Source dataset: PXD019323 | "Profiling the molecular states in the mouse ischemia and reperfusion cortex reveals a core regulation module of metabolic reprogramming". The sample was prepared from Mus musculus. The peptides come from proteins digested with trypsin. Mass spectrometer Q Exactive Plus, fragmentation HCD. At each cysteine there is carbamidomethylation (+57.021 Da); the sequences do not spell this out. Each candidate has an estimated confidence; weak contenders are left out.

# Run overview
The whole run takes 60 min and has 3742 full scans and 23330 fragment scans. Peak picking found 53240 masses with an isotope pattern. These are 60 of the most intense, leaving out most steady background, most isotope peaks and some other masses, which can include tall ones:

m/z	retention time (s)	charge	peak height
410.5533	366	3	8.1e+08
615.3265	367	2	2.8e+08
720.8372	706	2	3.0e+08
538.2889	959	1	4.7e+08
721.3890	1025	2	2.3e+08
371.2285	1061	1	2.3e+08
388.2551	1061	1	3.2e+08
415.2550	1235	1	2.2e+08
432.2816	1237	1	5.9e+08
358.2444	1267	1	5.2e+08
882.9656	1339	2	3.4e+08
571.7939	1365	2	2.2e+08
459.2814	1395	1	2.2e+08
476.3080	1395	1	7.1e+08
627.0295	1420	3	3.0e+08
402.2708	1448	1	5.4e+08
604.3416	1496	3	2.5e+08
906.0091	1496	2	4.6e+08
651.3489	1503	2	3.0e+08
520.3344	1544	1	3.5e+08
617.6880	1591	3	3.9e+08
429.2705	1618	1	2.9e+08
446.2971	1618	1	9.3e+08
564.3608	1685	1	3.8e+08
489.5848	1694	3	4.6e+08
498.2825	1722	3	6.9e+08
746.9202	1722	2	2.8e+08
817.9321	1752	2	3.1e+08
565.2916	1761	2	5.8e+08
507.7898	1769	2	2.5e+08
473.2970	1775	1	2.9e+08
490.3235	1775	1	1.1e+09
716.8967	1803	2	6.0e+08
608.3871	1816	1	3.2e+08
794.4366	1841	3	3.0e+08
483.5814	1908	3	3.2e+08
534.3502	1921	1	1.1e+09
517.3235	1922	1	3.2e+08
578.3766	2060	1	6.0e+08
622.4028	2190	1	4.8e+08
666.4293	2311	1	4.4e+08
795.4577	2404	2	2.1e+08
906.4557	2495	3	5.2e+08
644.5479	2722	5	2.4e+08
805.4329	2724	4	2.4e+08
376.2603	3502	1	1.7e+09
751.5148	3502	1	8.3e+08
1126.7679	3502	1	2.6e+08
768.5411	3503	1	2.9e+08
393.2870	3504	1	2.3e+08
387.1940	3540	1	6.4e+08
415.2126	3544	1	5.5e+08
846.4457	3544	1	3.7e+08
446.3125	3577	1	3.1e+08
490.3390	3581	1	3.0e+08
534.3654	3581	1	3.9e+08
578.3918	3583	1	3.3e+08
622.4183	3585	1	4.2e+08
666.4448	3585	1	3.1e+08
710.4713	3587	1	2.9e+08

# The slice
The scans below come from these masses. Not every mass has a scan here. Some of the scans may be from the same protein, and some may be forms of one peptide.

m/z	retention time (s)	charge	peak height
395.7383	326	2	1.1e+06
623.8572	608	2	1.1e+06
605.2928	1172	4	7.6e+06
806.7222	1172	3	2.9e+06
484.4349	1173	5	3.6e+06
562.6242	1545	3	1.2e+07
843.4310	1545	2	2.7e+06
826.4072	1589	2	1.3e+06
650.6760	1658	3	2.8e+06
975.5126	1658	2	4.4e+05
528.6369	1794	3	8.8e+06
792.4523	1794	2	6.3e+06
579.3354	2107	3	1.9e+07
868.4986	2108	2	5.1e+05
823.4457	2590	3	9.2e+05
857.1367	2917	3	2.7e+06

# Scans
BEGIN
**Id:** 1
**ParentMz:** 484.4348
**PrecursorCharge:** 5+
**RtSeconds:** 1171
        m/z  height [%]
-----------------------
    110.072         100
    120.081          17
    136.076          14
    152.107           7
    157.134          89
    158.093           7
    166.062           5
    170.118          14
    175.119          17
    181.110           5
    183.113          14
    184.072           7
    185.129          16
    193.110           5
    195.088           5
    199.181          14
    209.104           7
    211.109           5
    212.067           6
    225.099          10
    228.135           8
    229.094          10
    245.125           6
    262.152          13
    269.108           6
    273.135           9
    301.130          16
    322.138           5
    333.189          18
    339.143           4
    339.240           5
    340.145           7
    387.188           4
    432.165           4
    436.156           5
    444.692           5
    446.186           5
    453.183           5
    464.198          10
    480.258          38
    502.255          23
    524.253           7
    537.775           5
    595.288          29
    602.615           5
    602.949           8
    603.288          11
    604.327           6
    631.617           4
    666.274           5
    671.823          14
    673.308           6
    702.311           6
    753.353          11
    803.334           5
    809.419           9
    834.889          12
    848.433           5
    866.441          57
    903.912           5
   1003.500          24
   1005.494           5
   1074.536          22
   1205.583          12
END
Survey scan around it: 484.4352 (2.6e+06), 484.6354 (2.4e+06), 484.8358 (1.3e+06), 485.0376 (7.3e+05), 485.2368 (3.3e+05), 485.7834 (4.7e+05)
What it could be:
* ALLNNSHYYHMAHGK[hydroxyisobutyryl]DFASR [fairly high, 90%]
Source protein: Dihydrolipoyl dehydrogenase, mitochondrial (Dld, O08749)
Ion assignments:
m/z 110.072: immonium H
m/z 120.081: immonium F
m/z 136.076: immonium Y
m/z 157.134: a2
m/z 158.093: y1-NH3
m/z 175.119: y1
m/z 181.110: int AH-CO
m/z 185.129: b2
m/z 195.088: int HG
m/z 209.104: int AH
m/z 225.099: int SH
m/z 228.135: int LN
m/z 229.094: int NN
m/z 245.125: y2-NH3
m/z 262.152: y2
m/z 269.108: int HM
m/z 273.135: int HY-CO
m/z 301.130: int HY
m/z 333.189: y3
m/z 339.143: int NSH
m/z 340.145: int HMA
m/z 387.188: int GK[hydroxyisobutyryl]D
m/z 453.183: int NNSH
m/z 464.198: int HYY
m/z 480.258: y4
m/z 502.255: y8²⁺
m/z 537.775: y9²⁺
m/z 595.288: y5
m/z 602.615: y14³⁺
m/z 602.949: y14³⁺ M+1
m/z 603.288: y10²⁺
m/z 631.617: y15³⁺
m/z 671.823: y11²⁺
m/z 753.353: y12²⁺
m/z 809.419: y6
m/z 834.889: y13²⁺
m/z 848.433: y7-H2O
m/z 866.441: y7
m/z 1003.500: y8
m/z 1074.536: y9
m/z 1205.583: y10

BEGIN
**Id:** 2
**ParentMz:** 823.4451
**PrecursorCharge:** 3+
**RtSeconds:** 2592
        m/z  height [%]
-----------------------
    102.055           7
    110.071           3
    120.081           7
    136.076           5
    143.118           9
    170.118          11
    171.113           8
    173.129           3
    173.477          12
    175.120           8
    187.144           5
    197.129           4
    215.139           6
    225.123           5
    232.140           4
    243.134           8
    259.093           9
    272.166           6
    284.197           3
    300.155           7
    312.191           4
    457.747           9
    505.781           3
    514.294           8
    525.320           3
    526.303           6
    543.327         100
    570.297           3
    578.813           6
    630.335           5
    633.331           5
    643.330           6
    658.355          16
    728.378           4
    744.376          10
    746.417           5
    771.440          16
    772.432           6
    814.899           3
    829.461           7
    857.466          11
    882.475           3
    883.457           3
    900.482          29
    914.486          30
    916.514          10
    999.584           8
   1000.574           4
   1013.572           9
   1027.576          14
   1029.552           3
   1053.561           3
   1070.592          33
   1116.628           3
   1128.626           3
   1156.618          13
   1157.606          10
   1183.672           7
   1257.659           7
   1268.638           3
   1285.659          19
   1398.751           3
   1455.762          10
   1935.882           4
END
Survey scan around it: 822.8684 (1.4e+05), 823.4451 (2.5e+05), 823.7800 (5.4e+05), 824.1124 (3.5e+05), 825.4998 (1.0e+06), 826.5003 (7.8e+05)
What it could be:
* RPFTQNLGLEELGIELDPK[hydroxyisobutyryl]GR [fairly high, 90%]
Source protein: Dihydrolipoyl dehydrogenase, mitochondrial (Dld, O08749)
Ion assignments:
m/z 102.055: immonium E
m/z 120.081: immonium F
m/z 143.118: int LG-CO
m/z 171.113: int LG
m/z 175.120: y1
m/z 215.139: int LE-CO
m/z 225.123: int LE-H2O
m/z 232.140: y2
m/z 243.134: int LE
m/z 259.093: int EE
m/z 272.166: y4²⁺
m/z 284.197: int LGL
m/z 300.155: int GLE
m/z 312.191: int PK[hydroxyisobutyryl]
m/z 457.747: b8²⁺
m/z 505.781: b9-NH3²⁺
m/z 514.294: b9²⁺
m/z 525.320: y4-H2O
m/z 526.303: y4-NH3
m/z 543.327: y4
m/z 570.297: b10-NH3²⁺
m/z 578.813: b10²⁺
m/z 630.335: b5
m/z 643.330: b11²⁺
m/z 658.355: y5
m/z 728.378: b13²⁺
m/z 744.376: b6
m/z 771.440: y6
m/z 857.466: b7
m/z 882.475: y7-H2O
m/z 883.457: y7-NH3
m/z 900.482: y7
m/z 914.486: b8
m/z 999.584: a9
m/z 1013.572: y8
m/z 1027.576: b9
m/z 1053.561: y9-NH3
m/z 1070.592: y9
m/z 1128.626: a10
m/z 1156.618: b10
m/z 1183.672: y10
m/z 1257.659: a11
m/z 1268.638: b11-NH3
m/z 1285.659: b11
m/z 1398.751: b12
m/z 1455.762: b13

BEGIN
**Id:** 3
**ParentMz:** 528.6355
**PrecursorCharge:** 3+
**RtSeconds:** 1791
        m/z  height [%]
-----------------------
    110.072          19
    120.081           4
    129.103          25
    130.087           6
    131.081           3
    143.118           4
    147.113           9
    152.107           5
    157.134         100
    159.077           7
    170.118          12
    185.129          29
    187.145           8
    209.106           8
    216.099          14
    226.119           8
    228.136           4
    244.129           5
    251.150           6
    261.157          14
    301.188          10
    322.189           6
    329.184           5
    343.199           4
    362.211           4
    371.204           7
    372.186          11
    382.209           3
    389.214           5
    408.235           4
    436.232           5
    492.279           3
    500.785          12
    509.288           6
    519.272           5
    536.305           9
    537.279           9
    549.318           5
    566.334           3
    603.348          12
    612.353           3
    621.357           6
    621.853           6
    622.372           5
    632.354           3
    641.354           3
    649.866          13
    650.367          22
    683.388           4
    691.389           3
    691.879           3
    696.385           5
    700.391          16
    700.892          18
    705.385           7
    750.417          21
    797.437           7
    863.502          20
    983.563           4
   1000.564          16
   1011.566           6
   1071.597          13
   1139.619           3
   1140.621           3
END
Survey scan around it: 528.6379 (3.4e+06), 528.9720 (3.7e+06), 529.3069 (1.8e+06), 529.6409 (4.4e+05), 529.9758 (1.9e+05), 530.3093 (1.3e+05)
What it could be:
* ALTGGIAHLFK[hydroxyisobutyryl]QNK [fairly high, 90%]
Source protein: Dihydrolipoyl dehydrogenase, mitochondrial (Dld, O08749)
Ion assignments:
m/z 110.072: immonium H
m/z 120.081: immonium F
m/z 129.103: y1-H2O
m/z 130.087: y1-NH3
m/z 131.081: y2²⁺
m/z 147.113: y1
m/z 157.134: a2
m/z 159.077: int TG
m/z 185.129: b2
m/z 209.106: int AH
m/z 216.099: int TGG
m/z 228.136: int GGI
m/z 244.129: y2-NH3
m/z 251.150: int HL
m/z 261.157: y2
m/z 322.189: int IAH
m/z 329.184: int LTGG
m/z 343.199: b4
m/z 362.211: int FK[hydroxyisobutyryl]
m/z 371.204: y3-H2O
m/z 372.186: y3-NH3
m/z 382.209: b5-H2O
m/z 389.214: y3
m/z 500.785: y7²⁺
m/z 536.305: y8²⁺
m/z 566.334: b7-H2O
m/z 603.348: y4
m/z 612.353: int HLFK[hydroxyisobutyryl]
m/z 621.357: y10²⁺
m/z 621.853: y10²⁺ M+1
m/z 641.354: y11-NH3²⁺
m/z 649.866: y11²⁺
m/z 691.389: y12-H2O²⁺
m/z 691.879: y12-NH3²⁺
m/z 700.391: y12²⁺
m/z 700.892: y12²⁺ M+1
m/z 750.417: y5
m/z 863.502: y6
m/z 1000.564: y7
m/z 1071.597: y8

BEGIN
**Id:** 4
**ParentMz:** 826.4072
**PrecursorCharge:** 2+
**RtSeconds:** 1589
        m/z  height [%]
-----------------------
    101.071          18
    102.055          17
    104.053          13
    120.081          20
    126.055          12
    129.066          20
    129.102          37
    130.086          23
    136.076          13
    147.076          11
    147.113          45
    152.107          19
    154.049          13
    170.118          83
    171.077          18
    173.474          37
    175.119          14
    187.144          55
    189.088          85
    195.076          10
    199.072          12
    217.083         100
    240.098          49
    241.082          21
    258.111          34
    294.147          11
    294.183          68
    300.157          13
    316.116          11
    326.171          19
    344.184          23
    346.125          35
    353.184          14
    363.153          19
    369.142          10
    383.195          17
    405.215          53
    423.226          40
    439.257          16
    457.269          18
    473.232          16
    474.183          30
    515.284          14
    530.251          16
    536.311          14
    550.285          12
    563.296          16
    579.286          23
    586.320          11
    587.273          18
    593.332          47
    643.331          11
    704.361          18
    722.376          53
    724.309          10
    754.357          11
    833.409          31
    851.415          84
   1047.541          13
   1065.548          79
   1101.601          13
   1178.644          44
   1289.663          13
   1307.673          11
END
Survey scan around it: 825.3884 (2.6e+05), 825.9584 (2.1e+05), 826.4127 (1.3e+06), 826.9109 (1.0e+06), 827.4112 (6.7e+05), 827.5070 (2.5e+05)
What it could be:
* SEEQLK[hydroxyisobutyryl]EEGIEFK [fairly high, 90%]
Source protein: Dihydrolipoyl dehydrogenase, mitochondrial (Dld, O08749)
Ion assignments:
m/z 101.071: immonium Q
m/z 102.055: immonium E
m/z 120.081: immonium F
m/z 129.102: y1-H2O
m/z 130.086: y1-NH3
m/z 147.113: y1
m/z 189.088: a2
m/z 199.072: b2-H2O
m/z 217.083: b2
m/z 240.098: int EQ-H2O
m/z 258.111: int EQ
m/z 294.183: y2
m/z 300.157: int EGI
m/z 316.116: int EEG
m/z 326.171: int K[hydroxyisobutyryl]E-H2O
m/z 344.184: int K[hydroxyisobutyryl]E
m/z 346.125: b3
m/z 405.215: y3-H2O
m/z 423.226: y3
m/z 439.257: int LK[hydroxyisobutyryl]E-H2O
m/z 457.269: int LK[hydroxyisobutyryl]E
m/z 474.183: b4
m/z 530.251: b8²⁺
m/z 536.311: y4
m/z 587.273: b5
m/z 593.332: y5
m/z 704.361: y6-H2O
m/z 722.376: y6
m/z 833.409: y7-H2O
m/z 851.415: y7
m/z 1047.541: y8-H2O
m/z 1065.548: y8
m/z 1178.644: y9
m/z 1289.663: y10-NH3

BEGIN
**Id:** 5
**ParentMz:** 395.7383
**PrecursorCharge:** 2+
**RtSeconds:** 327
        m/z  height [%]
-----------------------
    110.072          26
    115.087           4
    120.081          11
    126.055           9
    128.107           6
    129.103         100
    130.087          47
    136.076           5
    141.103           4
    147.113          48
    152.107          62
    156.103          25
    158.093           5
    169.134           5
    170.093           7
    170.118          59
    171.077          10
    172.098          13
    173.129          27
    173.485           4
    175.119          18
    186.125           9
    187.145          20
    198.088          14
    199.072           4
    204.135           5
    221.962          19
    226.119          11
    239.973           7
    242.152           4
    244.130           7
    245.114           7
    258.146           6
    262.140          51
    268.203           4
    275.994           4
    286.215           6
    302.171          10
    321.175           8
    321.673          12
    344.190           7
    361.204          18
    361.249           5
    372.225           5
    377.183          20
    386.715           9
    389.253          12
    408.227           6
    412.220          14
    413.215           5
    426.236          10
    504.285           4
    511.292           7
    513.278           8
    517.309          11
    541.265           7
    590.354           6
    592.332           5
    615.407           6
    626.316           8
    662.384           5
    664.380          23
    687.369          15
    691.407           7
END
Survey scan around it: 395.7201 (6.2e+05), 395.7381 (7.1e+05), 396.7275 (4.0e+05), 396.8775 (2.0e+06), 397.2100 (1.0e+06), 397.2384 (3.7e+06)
What it could be:
* VTGATK[hydroxyisobutyryl]K [fairly high, 90%]
Source protein: Dihydrolipoyl dehydrogenase, mitochondrial (Dld, O08749)
Ion assignments:
m/z 129.103: y1-H2O
m/z 130.087: y1-NH3
m/z 147.113: y1
m/z 173.129: a2
m/z 258.146: b3
m/z 361.249: y2
m/z 412.220: b5-H2O
m/z 590.354: y5
m/z 691.407: y6

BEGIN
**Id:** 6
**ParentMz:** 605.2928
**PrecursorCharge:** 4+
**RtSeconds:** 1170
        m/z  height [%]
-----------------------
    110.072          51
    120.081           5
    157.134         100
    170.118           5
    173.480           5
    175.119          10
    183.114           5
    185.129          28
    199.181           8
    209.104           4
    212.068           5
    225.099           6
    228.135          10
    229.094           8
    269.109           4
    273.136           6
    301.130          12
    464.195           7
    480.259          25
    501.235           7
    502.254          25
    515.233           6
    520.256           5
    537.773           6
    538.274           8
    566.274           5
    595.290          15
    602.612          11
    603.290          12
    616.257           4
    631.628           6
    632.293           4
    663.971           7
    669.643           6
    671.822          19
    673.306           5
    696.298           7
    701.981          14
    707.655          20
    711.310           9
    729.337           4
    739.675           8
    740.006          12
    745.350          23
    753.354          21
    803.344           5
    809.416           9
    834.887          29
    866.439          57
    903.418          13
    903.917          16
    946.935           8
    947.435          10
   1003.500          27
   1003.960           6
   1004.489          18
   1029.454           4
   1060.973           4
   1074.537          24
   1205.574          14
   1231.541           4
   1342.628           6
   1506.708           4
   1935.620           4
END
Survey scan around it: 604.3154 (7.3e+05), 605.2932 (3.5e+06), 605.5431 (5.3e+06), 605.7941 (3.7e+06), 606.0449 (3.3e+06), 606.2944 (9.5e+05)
Same neutral mass as scan 1, at another charge and at about the same time. Shared peaks include scan 1's y9²⁺, y10, y10²⁺, y11²⁺, y12²⁺, y13²⁺, y14³⁺ and y15³⁺.
What it could be:
* ALLNNSHYYHMAHGK[hydroxyisobutyryl]DFASR [fairly high, 90%]
Source protein: Dihydrolipoyl dehydrogenase, mitochondrial (Dld, O08749)
Ion assignments:
m/z 110.072: immonium H
m/z 120.081: immonium F
m/z 157.134: a2
m/z 175.119: y1
m/z 185.129: b2
m/z 209.104: int AH
m/z 225.099: int SH
m/z 228.135: int LN
m/z 229.094: int NN
m/z 269.109: int HM
m/z 273.136: int HY-CO
m/z 301.130: int HY
m/z 464.195: int HYY
m/z 480.259: y4
m/z 502.254: y8²⁺
m/z 537.773: y9²⁺
m/z 595.290: y5
m/z 602.612: y14³⁺
m/z 603.290: y10²⁺
m/z 631.628: y15³⁺
m/z 669.643: y16³⁺
m/z 671.822: y11²⁺
m/z 707.655: y17³⁺
m/z 745.350: y18³⁺
m/z 753.354: y12²⁺
m/z 809.416: y6
m/z 834.887: y13²⁺
m/z 866.439: y7
m/z 903.418: y14²⁺
m/z 903.917: b15-NH3²⁺
m/z 946.935: y15²⁺
m/z 947.435: y15²⁺ M+1
m/z 1003.500: y8
m/z 1003.960: y16²⁺
m/z 1060.973: y17²⁺
m/z 1074.537: y9
m/z 1205.574: y10
m/z 1342.628: y11

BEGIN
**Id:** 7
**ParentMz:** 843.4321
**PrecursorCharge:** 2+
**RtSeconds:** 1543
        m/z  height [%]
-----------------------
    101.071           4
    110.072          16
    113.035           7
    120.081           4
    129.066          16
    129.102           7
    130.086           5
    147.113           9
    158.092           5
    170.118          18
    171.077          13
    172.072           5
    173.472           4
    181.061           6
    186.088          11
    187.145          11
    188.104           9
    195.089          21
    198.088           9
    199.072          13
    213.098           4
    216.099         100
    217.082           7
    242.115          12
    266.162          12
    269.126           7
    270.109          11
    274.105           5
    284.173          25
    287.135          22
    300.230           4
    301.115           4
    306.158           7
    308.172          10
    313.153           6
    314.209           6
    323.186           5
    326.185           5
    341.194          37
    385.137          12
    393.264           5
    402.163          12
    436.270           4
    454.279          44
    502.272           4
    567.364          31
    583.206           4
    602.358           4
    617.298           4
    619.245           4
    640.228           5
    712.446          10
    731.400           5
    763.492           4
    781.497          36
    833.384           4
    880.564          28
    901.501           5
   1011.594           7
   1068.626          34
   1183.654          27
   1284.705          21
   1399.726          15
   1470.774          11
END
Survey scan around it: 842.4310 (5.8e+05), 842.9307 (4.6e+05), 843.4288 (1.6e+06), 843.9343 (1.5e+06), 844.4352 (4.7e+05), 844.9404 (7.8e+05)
What it could be:
* TNADTDGMVK[hydroxyisobutyryl]ILGHK [fairly high, 90%]
Source protein: Dihydrolipoyl dehydrogenase, mitochondrial (Dld, O08749)
Ion assignments:
m/z 110.072: immonium H
m/z 129.102: y1-H2O
m/z 130.086: y1-NH3
m/z 147.113: y1
m/z 158.092: int NA-CO
m/z 186.088: int NA
m/z 188.104: a2
m/z 195.089: int GH
m/z 198.088: b2-H2O
m/z 199.072: b2-NH3
m/z 216.099: b2
m/z 217.082: int DT
m/z 266.162: y2-H2O
m/z 269.126: b3-H2O
m/z 270.109: b3-NH3
m/z 274.105: int TDG
m/z 284.173: y2
m/z 287.135: b3
m/z 301.115: int NAD
m/z 308.172: int LGH
m/z 314.209: int VK[hydroxyisobutyryl]
m/z 323.186: y3-H2O
m/z 341.194: y3
m/z 385.137: b4-NH3
m/z 402.163: b4
m/z 436.270: y4-H2O
m/z 454.279: y4
m/z 502.272: int GMVK[hydroxyisobutyryl]
m/z 567.364: y5
m/z 781.497: y6
m/z 880.564: y7
m/z 1068.626: y9
m/z 1183.654: y10
m/z 1284.705: y11
m/z 1399.726: y12
m/z 1470.774: y13

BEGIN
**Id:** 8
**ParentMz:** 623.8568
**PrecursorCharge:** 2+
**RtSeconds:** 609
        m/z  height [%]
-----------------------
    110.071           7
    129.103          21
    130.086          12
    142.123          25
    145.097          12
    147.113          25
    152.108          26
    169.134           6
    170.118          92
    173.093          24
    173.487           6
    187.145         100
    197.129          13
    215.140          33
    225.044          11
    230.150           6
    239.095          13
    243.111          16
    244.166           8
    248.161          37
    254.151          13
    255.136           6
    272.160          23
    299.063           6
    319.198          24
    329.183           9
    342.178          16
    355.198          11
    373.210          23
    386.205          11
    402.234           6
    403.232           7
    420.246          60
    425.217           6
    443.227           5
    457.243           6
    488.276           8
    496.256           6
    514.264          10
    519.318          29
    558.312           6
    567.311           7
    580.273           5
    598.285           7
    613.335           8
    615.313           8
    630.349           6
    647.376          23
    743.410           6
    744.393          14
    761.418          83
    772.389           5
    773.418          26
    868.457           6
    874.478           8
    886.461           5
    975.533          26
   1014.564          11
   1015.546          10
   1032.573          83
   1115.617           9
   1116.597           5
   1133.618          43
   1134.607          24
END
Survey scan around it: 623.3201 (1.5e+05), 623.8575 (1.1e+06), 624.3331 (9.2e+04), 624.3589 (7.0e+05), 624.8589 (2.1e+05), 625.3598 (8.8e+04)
What it could be:
* ITGK[hydroxyisobutyryl]NQVTATK [fairly high, 90%]
Source protein: Dihydrolipoyl dehydrogenase, mitochondrial (Dld, O08749)
Ion assignments:
m/z 129.103: y1-H2O
m/z 130.086: y1-NH3
m/z 145.097: int TA-CO
m/z 147.113: y1
m/z 173.093: int TA
m/z 187.145: a2
m/z 197.129: b2-H2O
m/z 215.140: b2
m/z 230.150: y2-H2O
m/z 243.111: int NQ
m/z 244.166: a3
m/z 248.161: y2
m/z 254.151: b3-H2O
m/z 272.160: b3
m/z 319.198: y3
m/z 329.183: int K[hydroxyisobutyryl]N
m/z 342.178: int NQV
m/z 355.198: int TGK[hydroxyisobutyryl]-H2O
m/z 373.210: int TGK[hydroxyisobutyryl]
m/z 386.205: int GK[hydroxyisobutyryl]N
m/z 402.234: y4-H2O
m/z 420.246: y4
m/z 443.227: int NQVT
m/z 457.243: int K[hydroxyisobutyryl]NQ
m/z 488.276: y8²⁺
m/z 514.264: int GK[hydroxyisobutyryl]NQ
m/z 519.318: y5
m/z 558.312: y10-H2O²⁺
m/z 567.311: y10²⁺
m/z 630.349: y6-NH3
m/z 647.376: y6
m/z 743.410: y7-H2O
m/z 744.393: y7-NH3
m/z 761.418: y7
m/z 1014.564: y9-H2O
m/z 1015.546: y9-NH3
m/z 1032.573: y9
m/z 1115.617: y10-H2O
m/z 1116.597: y10-NH3
m/z 1133.618: y10

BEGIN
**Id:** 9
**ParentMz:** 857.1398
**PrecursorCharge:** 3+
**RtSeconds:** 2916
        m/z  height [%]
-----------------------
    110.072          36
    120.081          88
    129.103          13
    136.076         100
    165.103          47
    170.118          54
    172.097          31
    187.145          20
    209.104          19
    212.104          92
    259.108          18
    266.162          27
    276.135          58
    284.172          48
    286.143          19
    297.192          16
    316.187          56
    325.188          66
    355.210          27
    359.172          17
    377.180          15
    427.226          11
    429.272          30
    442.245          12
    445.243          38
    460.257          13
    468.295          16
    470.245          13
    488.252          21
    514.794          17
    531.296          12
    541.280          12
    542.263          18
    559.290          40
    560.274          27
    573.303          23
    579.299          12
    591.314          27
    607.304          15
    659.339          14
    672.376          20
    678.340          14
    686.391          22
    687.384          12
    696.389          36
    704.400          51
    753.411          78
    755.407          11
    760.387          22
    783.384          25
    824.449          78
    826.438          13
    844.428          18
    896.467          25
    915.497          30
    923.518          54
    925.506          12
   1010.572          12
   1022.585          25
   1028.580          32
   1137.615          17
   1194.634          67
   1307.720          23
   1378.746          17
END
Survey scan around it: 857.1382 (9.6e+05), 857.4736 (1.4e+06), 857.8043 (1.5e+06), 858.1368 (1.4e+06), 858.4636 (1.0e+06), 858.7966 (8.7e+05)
What it could be:
* FQTK[hydroxyisobutyryl]IPNIYAIGDVVAGPMLAHK [fairly high, 90%]
Source protein: Dihydrolipoyl dehydrogenase, mitochondrial (Dld, O08749)
Ion assignments:
m/z 110.072: immonium H
m/z 120.081: immonium F
m/z 129.103: y1-H2O
m/z 136.076: immonium Y
m/z 209.104: int AH
m/z 212.104: int PN
m/z 259.108: b2-NH3
m/z 266.162: y2-H2O
m/z 276.135: b2
m/z 284.172: y2
m/z 286.143: int IGD
m/z 316.187: int TK[hydroxyisobutyryl]
m/z 325.188: int IPN
m/z 355.210: y3
m/z 359.172: b3-H2O
m/z 377.180: b3
m/z 429.272: int TK[hydroxyisobutyryl]I
m/z 468.295: y4
m/z 488.252: int PNIY
m/z 514.794: b8²⁺
m/z 559.290: int PNIYA
m/z 573.303: b4-H2O
m/z 591.314: b4
m/z 672.376: int PNIYAI
m/z 686.391: b5-H2O
m/z 696.389: y6
m/z 704.400: b5
m/z 753.411: y7
m/z 824.449: y8
m/z 915.497: b7
m/z 923.518: y9
m/z 1010.572: b8-H2O
m/z 1022.585: y10
m/z 1028.580: b8
m/z 1137.615: y11
m/z 1194.634: y12
m/z 1307.720: y13
m/z 1378.746: y14

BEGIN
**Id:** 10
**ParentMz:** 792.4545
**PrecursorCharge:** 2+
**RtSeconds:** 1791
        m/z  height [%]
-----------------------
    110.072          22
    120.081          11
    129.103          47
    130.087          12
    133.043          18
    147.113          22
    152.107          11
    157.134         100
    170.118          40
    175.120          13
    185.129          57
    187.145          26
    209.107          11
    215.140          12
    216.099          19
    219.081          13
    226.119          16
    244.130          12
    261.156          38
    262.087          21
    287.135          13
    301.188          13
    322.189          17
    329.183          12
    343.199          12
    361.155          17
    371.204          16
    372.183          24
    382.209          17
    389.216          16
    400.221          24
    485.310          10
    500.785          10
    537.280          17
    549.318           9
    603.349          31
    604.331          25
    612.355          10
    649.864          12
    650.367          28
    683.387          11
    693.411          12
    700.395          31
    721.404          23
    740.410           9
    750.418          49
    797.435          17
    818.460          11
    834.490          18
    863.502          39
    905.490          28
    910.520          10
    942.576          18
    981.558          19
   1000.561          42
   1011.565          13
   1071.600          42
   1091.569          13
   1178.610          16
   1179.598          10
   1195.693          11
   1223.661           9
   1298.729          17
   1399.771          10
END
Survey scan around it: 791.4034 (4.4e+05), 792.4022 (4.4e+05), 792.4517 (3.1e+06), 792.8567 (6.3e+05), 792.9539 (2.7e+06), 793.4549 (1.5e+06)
The same neutral mass as scan 3, in a different charge state and at about the same time. The peaks in common include scan 3's y4, y5, y6, y7, y7²⁺, y8, y11²⁺ and y12²⁺.
What it could be:
* ALTGGIAHLFK[hydroxyisobutyryl]QNK [fairly high, 90%]
Source protein: Dihydrolipoyl dehydrogenase, mitochondrial (Dld, O08749)
Ion assignments:
m/z 110.072: immonium H
m/z 120.081: immonium F
m/z 129.103: y1-H2O
m/z 130.087: y1-NH3
m/z 147.113: y1
m/z 157.134: a2
m/z 185.129: b2
m/z 187.145: int LT-CO
m/z 215.140: int LT
m/z 216.099: int TGG
m/z 244.130: y2-NH3
m/z 261.156: y2
m/z 322.189: int IAH
m/z 329.183: int LTGG
m/z 343.199: b4
m/z 371.204: y3-H2O
m/z 382.209: b5-H2O
m/z 389.216: y3
m/z 400.221: b5
m/z 500.785: y7²⁺
m/z 603.349: y4
m/z 612.355: int HLFK[hydroxyisobutyryl]
m/z 649.864: y11²⁺
m/z 693.411: a8
m/z 700.395: y12²⁺
m/z 721.404: b8
m/z 750.418: y5
m/z 834.490: b9
m/z 863.502: y6
m/z 981.558: b10
m/z 1000.561: y7
m/z 1071.600: y8
m/z 1195.693: b11
m/z 1298.729: y11
m/z 1399.771: y12

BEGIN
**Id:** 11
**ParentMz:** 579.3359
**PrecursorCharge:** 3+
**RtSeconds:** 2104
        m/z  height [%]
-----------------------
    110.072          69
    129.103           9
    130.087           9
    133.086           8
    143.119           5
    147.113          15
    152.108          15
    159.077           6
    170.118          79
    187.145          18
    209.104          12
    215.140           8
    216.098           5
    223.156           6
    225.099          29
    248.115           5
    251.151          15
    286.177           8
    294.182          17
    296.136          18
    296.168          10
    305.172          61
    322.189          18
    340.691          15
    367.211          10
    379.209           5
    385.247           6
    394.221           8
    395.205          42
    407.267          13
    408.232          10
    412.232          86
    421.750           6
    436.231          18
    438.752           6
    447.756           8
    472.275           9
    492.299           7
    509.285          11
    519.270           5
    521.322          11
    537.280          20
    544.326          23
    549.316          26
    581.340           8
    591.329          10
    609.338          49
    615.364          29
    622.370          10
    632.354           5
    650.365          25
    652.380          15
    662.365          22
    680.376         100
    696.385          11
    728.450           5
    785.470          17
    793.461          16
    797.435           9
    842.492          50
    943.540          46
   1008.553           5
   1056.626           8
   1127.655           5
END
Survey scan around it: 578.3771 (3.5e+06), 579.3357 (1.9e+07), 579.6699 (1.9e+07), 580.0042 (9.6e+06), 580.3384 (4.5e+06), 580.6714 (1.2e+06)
What it could be:
* HSAVK[hydroxyisobutyryl]ALTGGIAHLFK [fairly high, 90%]
Source protein: Dihydrolipoyl dehydrogenase, mitochondrial (Dld, O08749)
Ion assignments:
m/z 110.072: immonium H
m/z 129.103: y1-H2O
m/z 130.087: y1-NH3
m/z 147.113: y1
m/z 159.077: int SA
m/z 187.145: int LT-CO
m/z 209.104: int AH
m/z 215.140: int LT
m/z 216.098: int TGG
m/z 223.156: int HL-CO
m/z 225.099: b2
m/z 251.151: int HL
m/z 286.177: int K[hydroxyisobutyryl]A
m/z 294.182: y2
m/z 296.136: b3
m/z 296.168: b5-H2O²⁺
m/z 305.172: b5²⁺
m/z 322.189: int IAH
m/z 340.691: b6²⁺
m/z 367.211: a4
m/z 379.209: int GIAH
m/z 385.247: int AVK[hydroxyisobutyryl]
m/z 395.205: b4
m/z 407.267: y3
m/z 421.750: y8²⁺
m/z 438.752: b8-H2O²⁺
m/z 447.756: b8²⁺
m/z 472.275: y9²⁺
m/z 544.326: y4
m/z 581.340: a5
m/z 591.329: b5-H2O
m/z 609.338: b5
m/z 615.364: y5
m/z 652.380: a6
m/z 662.365: b6-H2O
m/z 680.376: b6
m/z 728.450: y6
m/z 785.470: y7
m/z 793.461: b7
m/z 842.492: y8
m/z 943.540: y9
m/z 1008.553: b10
m/z 1056.626: y10
m/z 1127.655: y11

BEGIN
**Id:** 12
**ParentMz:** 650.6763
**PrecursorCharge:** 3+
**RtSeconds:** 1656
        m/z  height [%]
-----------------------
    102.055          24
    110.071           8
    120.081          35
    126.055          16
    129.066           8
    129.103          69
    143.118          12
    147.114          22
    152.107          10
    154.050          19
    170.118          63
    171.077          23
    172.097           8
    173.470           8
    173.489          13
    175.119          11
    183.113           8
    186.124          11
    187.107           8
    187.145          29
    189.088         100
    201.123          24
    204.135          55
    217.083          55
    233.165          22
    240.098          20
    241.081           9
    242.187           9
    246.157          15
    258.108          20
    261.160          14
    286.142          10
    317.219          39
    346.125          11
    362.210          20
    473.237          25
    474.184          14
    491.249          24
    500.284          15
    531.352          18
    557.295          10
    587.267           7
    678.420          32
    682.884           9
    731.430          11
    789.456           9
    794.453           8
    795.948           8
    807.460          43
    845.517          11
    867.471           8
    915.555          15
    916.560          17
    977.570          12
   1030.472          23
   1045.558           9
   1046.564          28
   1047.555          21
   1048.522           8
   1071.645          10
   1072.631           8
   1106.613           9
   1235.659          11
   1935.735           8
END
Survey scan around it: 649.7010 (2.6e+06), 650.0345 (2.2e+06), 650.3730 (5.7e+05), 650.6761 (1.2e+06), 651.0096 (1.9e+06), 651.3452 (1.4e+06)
Against scan 4, the neutral mass is about 298.21 Da heavier. Shared peaks include scan 4's b2, b3, b4, b5 and y1.
What it could be:
* SEEQLKEEGIEFK[hydroxyisobutyryl]IGK [fairly high, 90%]
Source protein: Dihydrolipoyl dehydrogenase, mitochondrial (Dld, O08749)
Ion assignments:
m/z 102.055: immonium E
m/z 120.081: immonium F
m/z 129.103: y1-H2O
m/z 147.114: y1
m/z 186.124: y2-H2O
m/z 187.107: y2-NH3
m/z 189.088: a2
m/z 204.135: y2
m/z 217.083: b2
m/z 240.098: int EQ-H2O
m/z 242.187: int LK
m/z 258.108: int EQ
m/z 317.219: y3
m/z 346.125: b3
m/z 362.210: int FK[hydroxyisobutyryl]
m/z 474.184: b4
m/z 491.249: int EFK[hydroxyisobutyryl]
m/z 531.352: y4
m/z 587.267: b5
m/z 678.420: y5
m/z 789.456: y6-H2O
m/z 807.460: y6
m/z 867.471: y14²⁺
m/z 977.570: y8
m/z 1030.472: b9
m/z 1106.613: y9
m/z 1235.659: y10

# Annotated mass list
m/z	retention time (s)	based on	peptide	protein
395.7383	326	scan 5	VTGATK[hydroxyisobutyryl]K	Dld
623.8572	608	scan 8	ITGK[hydroxyisobutyryl]NQVTATK	Dld
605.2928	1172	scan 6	ALLNNSHYYHMAHGK[hydroxyisobutyryl]DFASR	Dld
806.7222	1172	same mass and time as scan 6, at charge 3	ALLNNSHYYHMAHGK[hydroxyisobutyryl]DFASR	Dld
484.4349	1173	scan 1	ALLNNSHYYHMAHGK[hydroxyisobutyryl]DFASR	Dld
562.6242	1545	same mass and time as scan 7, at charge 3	TNADTDGMVK[hydroxyisobutyryl]ILGHK	Dld
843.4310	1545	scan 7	TNADTDGMVK[hydroxyisobutyryl]ILGHK	Dld
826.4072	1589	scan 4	SEEQLK[hydroxyisobutyryl]EEGIEFK	Dld
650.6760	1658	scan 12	SEEQLKEEGIEFK[hydroxyisobutyryl]IGK	Dld
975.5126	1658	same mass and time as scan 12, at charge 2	SEEQLKEEGIEFK[hydroxyisobutyryl]IGK	Dld
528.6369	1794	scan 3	ALTGGIAHLFK[hydroxyisobutyryl]QNK	Dld
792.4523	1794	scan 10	ALTGGIAHLFK[hydroxyisobutyryl]QNK	Dld
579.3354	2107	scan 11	HSAVK[hydroxyisobutyryl]ALTGGIAHLFK	Dld
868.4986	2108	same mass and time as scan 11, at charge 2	HSAVK[hydroxyisobutyryl]ALTGGIAHLFK	Dld
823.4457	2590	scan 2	RPFTQNLGLEELGIELDPK[hydroxyisobutyryl]GR	Dld
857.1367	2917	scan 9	FQTK[hydroxyisobutyryl]IPNIYAIGDVVAGPMLAHK	Dld

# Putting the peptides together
- Scans 1, 2, 3, 4, 5, 6, 7, 8, 9, 10, 11 and 12: 10 peptides of Dihydrolipoyl dehydrogenase, mitochondrial (Dld, O08749). These scans cover residues 90-109, 128-146, 156-166, 278-284, 316-336, 343-365, 405-420 and 431-445 of its 509 residues.